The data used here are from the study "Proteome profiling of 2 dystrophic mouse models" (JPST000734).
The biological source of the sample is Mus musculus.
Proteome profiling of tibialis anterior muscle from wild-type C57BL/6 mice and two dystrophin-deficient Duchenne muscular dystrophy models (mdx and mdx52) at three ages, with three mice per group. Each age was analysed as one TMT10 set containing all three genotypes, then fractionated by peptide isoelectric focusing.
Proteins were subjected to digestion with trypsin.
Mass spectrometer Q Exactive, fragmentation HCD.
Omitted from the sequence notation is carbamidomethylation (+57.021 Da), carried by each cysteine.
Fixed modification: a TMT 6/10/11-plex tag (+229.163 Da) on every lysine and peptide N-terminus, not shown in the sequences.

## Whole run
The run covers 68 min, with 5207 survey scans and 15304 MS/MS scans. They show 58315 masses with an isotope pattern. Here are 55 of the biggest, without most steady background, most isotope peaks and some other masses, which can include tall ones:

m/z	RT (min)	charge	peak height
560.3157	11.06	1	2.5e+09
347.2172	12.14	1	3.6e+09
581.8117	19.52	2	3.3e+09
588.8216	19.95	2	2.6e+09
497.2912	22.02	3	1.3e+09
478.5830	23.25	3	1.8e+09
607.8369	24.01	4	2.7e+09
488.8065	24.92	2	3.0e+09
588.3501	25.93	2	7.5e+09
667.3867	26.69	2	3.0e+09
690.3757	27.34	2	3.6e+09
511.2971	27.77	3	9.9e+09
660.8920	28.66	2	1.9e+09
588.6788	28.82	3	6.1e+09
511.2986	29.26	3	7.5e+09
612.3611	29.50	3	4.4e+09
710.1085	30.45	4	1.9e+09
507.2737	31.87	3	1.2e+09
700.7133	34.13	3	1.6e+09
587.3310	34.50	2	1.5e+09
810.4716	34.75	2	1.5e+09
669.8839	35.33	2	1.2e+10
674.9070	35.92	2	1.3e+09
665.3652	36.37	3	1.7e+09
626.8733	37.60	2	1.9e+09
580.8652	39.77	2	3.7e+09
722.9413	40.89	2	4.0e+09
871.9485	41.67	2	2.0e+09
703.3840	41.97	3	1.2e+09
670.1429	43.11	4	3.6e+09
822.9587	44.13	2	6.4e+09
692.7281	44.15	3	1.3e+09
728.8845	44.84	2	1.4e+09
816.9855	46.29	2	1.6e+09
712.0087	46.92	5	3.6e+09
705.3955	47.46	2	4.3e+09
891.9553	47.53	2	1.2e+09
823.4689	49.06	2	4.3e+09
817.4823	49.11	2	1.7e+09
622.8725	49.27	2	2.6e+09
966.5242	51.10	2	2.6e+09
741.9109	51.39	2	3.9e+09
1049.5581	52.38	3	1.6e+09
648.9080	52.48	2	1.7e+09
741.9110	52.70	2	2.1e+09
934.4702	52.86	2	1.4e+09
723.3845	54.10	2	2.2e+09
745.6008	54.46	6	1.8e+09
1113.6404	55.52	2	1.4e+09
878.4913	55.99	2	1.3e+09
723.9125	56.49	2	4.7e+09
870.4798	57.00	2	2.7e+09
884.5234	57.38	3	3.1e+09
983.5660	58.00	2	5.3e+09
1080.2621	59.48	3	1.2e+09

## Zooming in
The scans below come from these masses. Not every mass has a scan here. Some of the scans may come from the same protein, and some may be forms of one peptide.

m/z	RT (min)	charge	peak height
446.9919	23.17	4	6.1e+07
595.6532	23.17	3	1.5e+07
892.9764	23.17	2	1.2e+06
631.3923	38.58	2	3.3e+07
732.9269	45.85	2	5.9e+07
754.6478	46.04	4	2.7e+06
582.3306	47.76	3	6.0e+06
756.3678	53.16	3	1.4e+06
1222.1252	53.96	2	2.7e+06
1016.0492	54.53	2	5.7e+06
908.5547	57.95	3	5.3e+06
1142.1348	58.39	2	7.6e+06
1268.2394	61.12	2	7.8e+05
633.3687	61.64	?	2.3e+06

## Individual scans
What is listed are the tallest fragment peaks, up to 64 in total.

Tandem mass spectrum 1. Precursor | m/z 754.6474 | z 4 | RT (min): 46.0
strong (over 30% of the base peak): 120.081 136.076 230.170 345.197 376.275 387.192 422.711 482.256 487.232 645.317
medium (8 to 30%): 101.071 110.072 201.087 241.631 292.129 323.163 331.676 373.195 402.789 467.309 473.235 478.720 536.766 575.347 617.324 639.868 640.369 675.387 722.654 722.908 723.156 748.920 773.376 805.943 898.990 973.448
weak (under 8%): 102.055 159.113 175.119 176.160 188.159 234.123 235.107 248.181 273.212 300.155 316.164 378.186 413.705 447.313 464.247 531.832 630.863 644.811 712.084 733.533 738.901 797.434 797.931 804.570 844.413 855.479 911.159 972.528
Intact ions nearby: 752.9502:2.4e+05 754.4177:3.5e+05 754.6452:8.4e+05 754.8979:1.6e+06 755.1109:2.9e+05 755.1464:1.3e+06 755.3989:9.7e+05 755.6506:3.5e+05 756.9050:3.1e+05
Peptide candidates: {"N[Deamidated]HYQAEVFSVNFAESEEAKK": "near certain"}
Source protein: Alpha-1-antitrypsin 1-1 (Serpina1a, P07758) (or a close relative)
Peak assignments:
ion	m/z
y_1	376.275
y_2	733.533
y_3	804.570
y_3++	402.789
y_4++	467.309
y_5++	531.832
y_6++	575.347
y_7++	639.868
y_8++	675.387
y_9++	748.920
y_10++	805.943
y_11++	855.479
y_12++	898.990
y_13++	972.528
b_1	345.197
b_2	482.256
b_2++	241.631
b_3	645.317
b_3++	323.163
b_4	773.376
b_4++	387.192
b_5	844.413
b_5++	422.711
b_6++	487.232
b_7++	536.766
y_7-H2O++	630.863
y_10-NH3++	797.434
b_2-H2O	464.247
b_4-H2O++	378.186
b_5-H2O++	413.705
b_6-NH3++	478.720
b_9-H2O++	644.811
a_3	617.324
int AE	201.087
int FS	235.107
int YQ	292.129
int AEV	300.155
imm(Q)	101.071
imm(E)	102.055
imm(H)	110.072
imm(F)	120.081
imm(Y)	136.076
whole tag	230.170
y_7++ iso1	640.369
y_10-NH3++ iso1	797.931

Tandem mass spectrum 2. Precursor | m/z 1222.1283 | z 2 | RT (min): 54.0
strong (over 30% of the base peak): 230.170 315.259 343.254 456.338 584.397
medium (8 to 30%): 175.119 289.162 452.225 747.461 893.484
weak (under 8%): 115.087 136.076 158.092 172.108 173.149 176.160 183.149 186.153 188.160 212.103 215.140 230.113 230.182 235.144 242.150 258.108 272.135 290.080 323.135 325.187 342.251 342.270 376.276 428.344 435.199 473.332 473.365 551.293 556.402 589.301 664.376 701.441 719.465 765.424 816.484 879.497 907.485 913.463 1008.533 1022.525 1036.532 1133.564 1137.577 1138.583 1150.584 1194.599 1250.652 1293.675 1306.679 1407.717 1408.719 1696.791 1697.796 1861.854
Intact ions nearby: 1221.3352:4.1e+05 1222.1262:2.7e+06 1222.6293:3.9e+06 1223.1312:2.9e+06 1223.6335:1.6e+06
Peptide candidates: {"LLQYCETGVQEGATLVYGGR": "near certain"}
Source protein: Mitochondrial 10-formyltetrahydrofolate dehydrogenase (Aldh1l2, Q8K009)
Peak assignments:
ion	m/z
y_1	175.119
y_3	289.162
y_4	452.225
y_5	551.293
y_6	664.376
y_7	765.424
y_9	893.484
y_10	1022.525
y_11	1150.584
y_13	1306.679
y_14	1407.717
y_16	1696.791
b_1	343.254
b_2	456.338
b_3	584.397
b_4	747.461
b_5	907.485
b_6	1036.532
b_7	1137.577
b_8	1194.599
b_9	1293.675
y_1-NH3	158.092
y_3-NH3	272.135
y_4-NH3	435.199
y_11-NH3	1133.564
a_1	315.259
a_2	428.344
a_3	556.402
a_4	719.465
a_5	879.497
a_6	1008.533
int GAT-H2O	212.103
int TL	215.140
int GAT	230.113
int LQ	242.150
int QE	258.108
int CE	290.080
imm(Y)	136.076
whole tag	230.170
y_14 iso1	1408.719
y_16 iso1	1697.796

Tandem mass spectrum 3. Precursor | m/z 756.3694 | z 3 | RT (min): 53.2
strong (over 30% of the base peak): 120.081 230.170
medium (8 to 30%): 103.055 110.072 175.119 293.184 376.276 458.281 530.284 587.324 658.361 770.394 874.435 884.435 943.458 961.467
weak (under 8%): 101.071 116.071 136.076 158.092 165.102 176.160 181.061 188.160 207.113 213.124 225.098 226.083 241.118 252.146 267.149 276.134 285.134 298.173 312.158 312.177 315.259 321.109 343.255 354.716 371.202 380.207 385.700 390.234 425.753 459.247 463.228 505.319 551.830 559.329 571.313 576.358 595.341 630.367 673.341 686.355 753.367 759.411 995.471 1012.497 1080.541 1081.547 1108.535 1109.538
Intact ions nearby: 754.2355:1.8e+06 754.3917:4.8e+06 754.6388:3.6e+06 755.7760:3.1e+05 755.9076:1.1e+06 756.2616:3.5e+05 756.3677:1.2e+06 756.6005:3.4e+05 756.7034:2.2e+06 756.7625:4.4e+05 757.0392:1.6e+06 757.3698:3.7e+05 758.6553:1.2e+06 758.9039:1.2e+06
Peptide candidates: {"LDEATDSFFQNPE[Methyl]AFHR": "very likely"}
Source protein: DCN1-like protein 2 (Dcun1d2, Q8BZJ7)
Peak assignments:
ion	m/z
y_1	175.119
y_2	312.177
y_3	459.247
y_4	530.284
y_5	673.341
y_6	770.394
y_6++	385.700
y_7	884.435
y_8	1012.497
b_1	343.255
b_2	458.281
b_3	587.324
b_4	658.361
b_5	759.411
b_6	874.435
b_7	961.467
b_8	1108.535
y_1-NH3	158.092
y_6-NH3	753.367
y_8-NH3	995.471
b_7-H2O	943.458
a_1	315.259
a_3	559.329
a_4	630.367
a_8	1080.541
int PE[Methyl]-CO	213.124
int PE[Methyl]	241.118
int FQ	276.134
int FH	285.134
int PE[Methyl]A	312.158
imm(Q)	101.071
imm(H)	110.072
imm(F)	120.081
whole tag	230.170
a_8 iso1	1081.547
b_8 iso1	1109.538

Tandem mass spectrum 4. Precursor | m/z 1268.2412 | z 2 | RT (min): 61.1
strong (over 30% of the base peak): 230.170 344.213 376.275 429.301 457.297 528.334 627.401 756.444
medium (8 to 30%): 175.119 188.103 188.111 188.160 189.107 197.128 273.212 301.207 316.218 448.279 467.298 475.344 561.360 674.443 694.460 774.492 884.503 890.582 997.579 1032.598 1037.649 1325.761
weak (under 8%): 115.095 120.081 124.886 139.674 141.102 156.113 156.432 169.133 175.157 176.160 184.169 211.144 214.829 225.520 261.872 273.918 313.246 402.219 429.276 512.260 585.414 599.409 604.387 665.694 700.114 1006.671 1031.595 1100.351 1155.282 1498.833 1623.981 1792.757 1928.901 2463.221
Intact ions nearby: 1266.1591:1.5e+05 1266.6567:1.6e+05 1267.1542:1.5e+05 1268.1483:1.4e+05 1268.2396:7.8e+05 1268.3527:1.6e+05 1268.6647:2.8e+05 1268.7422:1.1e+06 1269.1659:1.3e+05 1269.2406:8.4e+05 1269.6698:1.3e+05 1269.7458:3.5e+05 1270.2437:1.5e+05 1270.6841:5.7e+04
Peptide candidates: {"NLAVEQLTLSAEFPVPLPVLR": "near certain"}
Source protein: Large ribosomal subunit protein mL44 (Mrpl44, Q9CY73)
Peak assignments:
ion	m/z
y_1	175.119
y_6	694.460
y_8	890.582
y_9	1037.649
b_1	344.213
b_2	457.297
b_3	528.334
b_4	627.401
b_5	756.444
b_6	884.503
b_7	997.579
b_12	1498.833
y_4-NH3	467.298
a_1	316.218
a_2	429.301
a_4	599.409
int PV-CO	169.133
int PV	197.128
int PL	211.144
imm(F)	120.081
whole tag	230.170

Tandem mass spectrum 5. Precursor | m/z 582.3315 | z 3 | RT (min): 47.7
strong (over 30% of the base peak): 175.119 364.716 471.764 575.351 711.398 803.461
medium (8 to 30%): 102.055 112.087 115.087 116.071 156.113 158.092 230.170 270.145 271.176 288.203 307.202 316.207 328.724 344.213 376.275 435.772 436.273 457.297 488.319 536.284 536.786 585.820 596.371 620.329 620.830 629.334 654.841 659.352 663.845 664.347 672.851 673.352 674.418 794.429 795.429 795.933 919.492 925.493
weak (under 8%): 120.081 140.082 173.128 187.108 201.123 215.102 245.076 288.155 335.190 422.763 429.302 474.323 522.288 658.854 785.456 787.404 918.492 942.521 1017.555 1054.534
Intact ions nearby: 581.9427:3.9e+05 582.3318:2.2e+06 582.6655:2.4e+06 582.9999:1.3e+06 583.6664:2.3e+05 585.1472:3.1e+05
Peptide candidates: {"NLRDVDEVSSLLR": "near certain"}
Source protein: T-complex protein 1 subunit theta (Cct8, P42932)
Peak assignments:
ion	m/z
y_1	175.119
y_2	288.203
y_4	488.319
y_5	575.351
y_6	674.418
y_7	803.461
y_8	918.492
y_9	1017.555
b_1	344.213
b_2	457.297
b_3++	307.202
b_4++	364.716
b_6	942.521
b_6++	471.764
b_7++	536.284
b_8++	585.820
b_9++	629.334
b_10++	672.851
y_1-NH3	158.092
y_2-NH3	271.176
y_7-H2O	785.456
b_3-NH3	596.371
b_4-NH3	711.398
b_6-NH3	925.493
b_7-NH3	1054.534
b_9-H2O++	620.329
b_10-H2O++	663.845
a_2	429.302
int SL-CO	173.128
int VS	187.108
int SL	201.123
int DV	215.102
int DE	245.076
int SSL-H2O	270.145
int SSL	288.155
imm(E)	102.055
imm(R-NH3)	112.087
whole tag	230.170
b_7++ iso1	536.786
b_9-H2O++ iso1	620.830
b_10-H2O++ iso1	664.347
b_10++ iso1	673.352
y_8 iso1	919.492

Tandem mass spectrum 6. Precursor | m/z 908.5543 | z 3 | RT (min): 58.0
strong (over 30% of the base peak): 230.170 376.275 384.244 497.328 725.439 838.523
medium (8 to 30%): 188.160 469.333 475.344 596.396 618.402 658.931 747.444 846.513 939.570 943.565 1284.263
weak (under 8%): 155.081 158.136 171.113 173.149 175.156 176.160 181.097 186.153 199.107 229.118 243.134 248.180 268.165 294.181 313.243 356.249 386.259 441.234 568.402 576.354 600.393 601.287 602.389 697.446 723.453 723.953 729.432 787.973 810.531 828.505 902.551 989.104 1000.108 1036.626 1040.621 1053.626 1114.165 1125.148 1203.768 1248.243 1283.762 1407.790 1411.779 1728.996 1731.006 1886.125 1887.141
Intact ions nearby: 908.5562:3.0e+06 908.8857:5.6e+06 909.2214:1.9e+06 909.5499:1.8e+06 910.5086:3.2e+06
Peptide candidates: {"PGIVELPTLEELKVEE[Methyl]VK": "very likely"}
Source protein: NADH dehydrogenase [ubiquinone] 1 alpha subcomplex subunit 8 (Ndufa8, Q9DCJ5)
Peak assignments:
ion	m/z
y_1	376.275
y_2	475.344
y_3	618.402
y_4	747.444
y_5	846.513
y_6	1203.768
y_6++	602.389
y_7++	658.931
y_8++	723.453
y_9++	787.973
y_12	1886.125
y_12++	943.565
y_13++	1000.108
y_15++	1114.165
b_2	384.244
b_3	497.328
b_4	596.396
b_5	725.439
b_6	838.523
b_8	1036.626
b_11	1407.790
b_13++	939.570
b_14++	989.104
b_15++	1053.626
b_16++	1125.148
y_3-H2O	600.393
y_4-H2O	729.432
y_5-H2O	828.505
a_2	356.249
a_3	469.333
a_4	568.402
a_5	697.446
a_6	810.531
prec-H2O+++	902.551
int GI	171.113
int PT-H2O	181.097
int PT	199.107
int VE	229.118
int EL	243.134
int ELPT	441.234
whole tag	230.170
y_8++ iso1	723.953
y_12 iso1	1887.141

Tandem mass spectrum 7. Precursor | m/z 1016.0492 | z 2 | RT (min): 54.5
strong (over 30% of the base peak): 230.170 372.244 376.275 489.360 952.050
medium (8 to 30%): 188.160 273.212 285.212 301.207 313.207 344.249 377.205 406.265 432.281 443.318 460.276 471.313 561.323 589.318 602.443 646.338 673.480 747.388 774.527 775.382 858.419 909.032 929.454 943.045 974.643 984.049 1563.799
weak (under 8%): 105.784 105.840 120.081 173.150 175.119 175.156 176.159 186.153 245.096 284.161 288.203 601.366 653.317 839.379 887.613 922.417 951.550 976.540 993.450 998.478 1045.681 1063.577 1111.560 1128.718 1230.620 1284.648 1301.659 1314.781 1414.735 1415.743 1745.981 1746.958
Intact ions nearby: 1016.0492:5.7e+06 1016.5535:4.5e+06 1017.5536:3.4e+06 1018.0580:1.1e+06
Peptide candidates: {"M[Oxidation]FEGEM[Oxidation]ASLTAILK": "near certain"}
Source protein: Ketosamine-3-kinase (Fn3krp, Q8K274)
Peak assignments:
ion	m/z
y_1	376.275
y_2	489.360
y_3	602.443
y_4	673.480
y_5	774.527
y_6	887.613
y_7	974.643
y_8	1045.681
b_1	377.205
b_3	653.317
b_5	839.379
y_9-CH4SO	1128.718
y_11-CH4SO	1314.781
b_2-CH4SO	460.276
b_3-CH4SO	589.318
b_4-CH4SO	646.338
b_5-CH4SO	775.382
b_6-CH4SO	922.417
b_7-CH4SO	993.450
prec-CH4SO++	984.049
imm(F)	120.081
whole tag	230.170

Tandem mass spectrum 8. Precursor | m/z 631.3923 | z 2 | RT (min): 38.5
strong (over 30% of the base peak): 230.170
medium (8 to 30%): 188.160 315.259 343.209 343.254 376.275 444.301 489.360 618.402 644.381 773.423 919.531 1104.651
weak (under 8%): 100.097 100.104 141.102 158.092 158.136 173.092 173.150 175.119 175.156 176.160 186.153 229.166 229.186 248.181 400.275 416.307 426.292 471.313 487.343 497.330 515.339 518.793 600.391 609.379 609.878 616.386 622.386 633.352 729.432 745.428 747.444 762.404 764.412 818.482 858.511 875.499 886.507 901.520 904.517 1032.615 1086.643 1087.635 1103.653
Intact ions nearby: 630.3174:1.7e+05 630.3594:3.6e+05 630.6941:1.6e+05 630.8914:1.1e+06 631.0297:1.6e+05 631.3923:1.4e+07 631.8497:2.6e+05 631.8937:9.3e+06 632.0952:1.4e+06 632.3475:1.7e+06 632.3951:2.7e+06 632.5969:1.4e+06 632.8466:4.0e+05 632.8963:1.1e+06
Peptide candidates: {"LTAEELK": "likely", "ITAEELK": "long shot", "ITAEEIK": "long shot"}
The sequence fits with Ile and with Leu.
Source protein: Mitochondrial 10-formyltetrahydrofolate dehydrogenase (Aldh1l2, Q8K009) (or a close relative)
Peak assignments (best match):
ion	m/z
y_1	376.275
y_2	489.360
y_3	618.402
y_4	747.444
y_5	818.482
y_6	919.531
b_1	343.254
b_2	444.301
b_3	515.339
b_4	644.381
b_5	773.423
b_6	886.507
y_3-H2O	600.391
y_4-H2O	729.432
y_6-H2O	901.520
b_2-H2O	426.292
b_3-H2O	497.330
a_1	315.259
a_2	416.307
a_3	487.343
a_4	616.386
a_5	745.428
a_6	858.511
prec-H2O++	622.386
int TA	173.092
whole tag	230.170

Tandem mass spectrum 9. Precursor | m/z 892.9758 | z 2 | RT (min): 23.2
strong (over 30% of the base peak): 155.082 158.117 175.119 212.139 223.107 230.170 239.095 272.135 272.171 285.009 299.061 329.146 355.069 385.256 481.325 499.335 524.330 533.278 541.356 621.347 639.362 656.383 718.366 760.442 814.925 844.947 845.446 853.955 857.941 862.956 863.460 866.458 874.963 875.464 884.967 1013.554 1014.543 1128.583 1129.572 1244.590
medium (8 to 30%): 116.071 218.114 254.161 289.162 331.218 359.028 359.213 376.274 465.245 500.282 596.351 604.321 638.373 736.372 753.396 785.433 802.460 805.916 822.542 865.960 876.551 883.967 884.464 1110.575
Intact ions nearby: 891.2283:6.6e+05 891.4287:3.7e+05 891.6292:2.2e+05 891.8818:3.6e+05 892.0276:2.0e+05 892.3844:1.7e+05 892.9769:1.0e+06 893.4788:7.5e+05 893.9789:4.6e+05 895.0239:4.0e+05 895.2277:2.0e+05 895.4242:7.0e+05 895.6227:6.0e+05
Peptide candidates: {"ESSLRPDDDRIPR": "near certain"}
Source protein: Eukaryotic translation initiation factor 3 subunit A (Eif3a, P23116)
Peak assignments:
ion	m/z
y_1	175.119
y_2	272.171
y_3	385.256
y_4	541.356
y_5	656.383
b_1	359.213
b_3	533.278
b_5	802.460
b_7	1014.543
b_8	1129.572
b_9	1244.590
b_12++	805.916
y_2-H2O	254.161
y_4-NH3	524.330
y_5-H2O	638.373
y_5-NH3	639.362
y_6-H2O	753.396
b_5-NH3	785.433
a_1	331.218
prec-H2O++	883.967
prec-NH3++	884.464
whole tag	230.170
prec-NH3++ iso1	884.967

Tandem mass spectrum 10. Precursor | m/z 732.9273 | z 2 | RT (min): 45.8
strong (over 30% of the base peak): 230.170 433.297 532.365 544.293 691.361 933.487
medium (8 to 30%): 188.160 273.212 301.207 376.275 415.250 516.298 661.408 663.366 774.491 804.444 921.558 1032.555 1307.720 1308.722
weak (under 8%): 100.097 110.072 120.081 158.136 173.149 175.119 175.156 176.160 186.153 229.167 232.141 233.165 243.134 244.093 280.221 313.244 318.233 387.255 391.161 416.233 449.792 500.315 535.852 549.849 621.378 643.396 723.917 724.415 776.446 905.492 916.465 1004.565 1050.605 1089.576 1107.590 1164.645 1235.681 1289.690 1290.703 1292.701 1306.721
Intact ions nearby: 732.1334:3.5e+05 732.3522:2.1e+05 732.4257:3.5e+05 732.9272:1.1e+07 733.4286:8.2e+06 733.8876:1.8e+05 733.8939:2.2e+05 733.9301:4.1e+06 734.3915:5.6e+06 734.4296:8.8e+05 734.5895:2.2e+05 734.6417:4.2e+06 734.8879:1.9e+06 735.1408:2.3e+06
Peptide candidates: {"ANEFLEVGK": "near certain"}
Source protein: Eukaryotic translation initiation factor 3 subunit A (Eif3a, P23116)
Peak assignments:
ion	m/z
y_1	376.275
y_2	433.297
y_3	532.365
y_4	661.408
y_5	774.491
y_6	921.558
y_7	1050.605
y_8	1164.645
b_1	301.207
b_2	415.250
b_3	544.293
b_4	691.361
b_5	804.444
b_6	933.487
b_7	1032.555
b_8	1089.576
y_4-H2O	643.396
b_6-NH3	916.465
a_1	273.212
a_2	387.255
a_3	516.298
a_4	663.366
a_5	776.446
a_6	905.492
a_7	1004.565
prec-H2O++	723.917
prec-NH3++	724.415
int LE	243.134
int NE	244.093
int NEF	391.161
imm(F)	120.081
whole tag	230.170

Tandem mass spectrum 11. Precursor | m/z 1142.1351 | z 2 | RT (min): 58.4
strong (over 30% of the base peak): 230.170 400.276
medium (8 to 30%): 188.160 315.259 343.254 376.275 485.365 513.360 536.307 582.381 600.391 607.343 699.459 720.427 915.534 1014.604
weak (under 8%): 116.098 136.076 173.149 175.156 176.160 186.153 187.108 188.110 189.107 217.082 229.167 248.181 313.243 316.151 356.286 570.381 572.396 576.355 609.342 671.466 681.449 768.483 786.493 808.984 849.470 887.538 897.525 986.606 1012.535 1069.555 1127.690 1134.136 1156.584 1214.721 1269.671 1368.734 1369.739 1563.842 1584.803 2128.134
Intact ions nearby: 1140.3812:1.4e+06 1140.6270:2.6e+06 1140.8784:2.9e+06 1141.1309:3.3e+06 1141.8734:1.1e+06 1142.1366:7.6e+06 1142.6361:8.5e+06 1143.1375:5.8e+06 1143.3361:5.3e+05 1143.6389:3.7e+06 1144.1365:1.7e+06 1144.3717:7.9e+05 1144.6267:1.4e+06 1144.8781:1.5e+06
Peptide candidates: {"IGLSVSEVISGYEIACK": "near certain"}
Source protein: T-complex protein 1 subunit theta (Cct8, P42932)
Peak assignments:
ion	m/z
y_1	376.275
y_2	536.307
y_3	607.343
y_4	720.427
y_5	849.470
y_6	1012.535
y_7	1069.555
y_8	1156.584
y_9	1269.671
y_10	1368.734
y_12	1584.803
b_1	343.254
b_2	400.276
b_3	513.360
b_4	600.391
b_5	699.459
b_6	786.493
b_7	915.534
b_8	1014.604
b_9	1127.690
b_10	1214.721
b_13	1563.842
b_4-H2O	582.381
b_5-H2O	681.449
b_6-H2O	768.483
b_7-H2O	897.525
a_1	315.259
a_3	485.365
a_4	572.396
a_5	671.466
a_7	887.538
a_8	986.606
int SV	187.108
int SE	217.082
int VSE	316.151
imm(Y)	136.076
whole tag	230.170
y_10 iso1	1369.739

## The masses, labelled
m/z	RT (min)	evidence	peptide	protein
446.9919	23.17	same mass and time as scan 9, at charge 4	ESSLRPDDDRIPR	Eif3a
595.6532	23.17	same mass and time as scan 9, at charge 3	ESSLRPDDDRIPR	Eif3a
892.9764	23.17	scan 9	ESSLRPDDDRIPR	Eif3a
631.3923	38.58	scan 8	LTAEELK (I or L uncertain)	Aldh1l2 (or a close relative)
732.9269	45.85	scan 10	ANEFLEVGK	Eif3a
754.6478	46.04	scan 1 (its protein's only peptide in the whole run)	N[Deamidated]HYQAEVFSVNFAESEEAKK	Serpina1a (or a close relative) (rests on one peptide)
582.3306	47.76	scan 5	NLRDVDEVSSLLR	Cct8
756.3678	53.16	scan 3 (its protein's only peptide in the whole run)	LDEATDSFFQNPE[Methyl]AFHR	Dcun1d2 (rests on one peptide)
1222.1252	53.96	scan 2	LLQYCETGVQEGATLVYGGR	Aldh1l2
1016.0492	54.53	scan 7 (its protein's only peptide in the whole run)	M[Oxidation]FEGEM[Oxidation]ASLTAILK	Fn3krp (rests on one peptide)
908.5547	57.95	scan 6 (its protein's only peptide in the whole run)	PGIVELPTLEELKVEE[Methyl]VK	Ndufa8 (rests on one peptide)
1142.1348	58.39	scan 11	IGLSVSEVISGYEIACK	Cct8
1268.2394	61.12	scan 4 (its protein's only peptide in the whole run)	NLAVEQLTLSAEFPVPLPVLR	Mrpl44 (rests on one peptide)
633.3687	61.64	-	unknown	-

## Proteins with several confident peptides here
- Scans 2 and 8: 2 peptides of Mitochondrial 10-formyltetrahydrofolate dehydrogenase (Aldh1l2, Q8K009). These scans cover residues 337-343 and 779-798 of its 923 residues. 1 of the peptides could also come from a close relative.
- Scans 5 and 11: 2 peptides of T-complex protein 1 subunit theta (Cct8, P42932). These scans cover residues 121-137 and 153-165 of its 548 residues.
- Scans 9 and 10: 2 peptides of Eukaryotic translation initiation factor 3 subunit A (Eif3a, P23116). These scans cover residues 15-23 and 947-959 of its 1344 residues.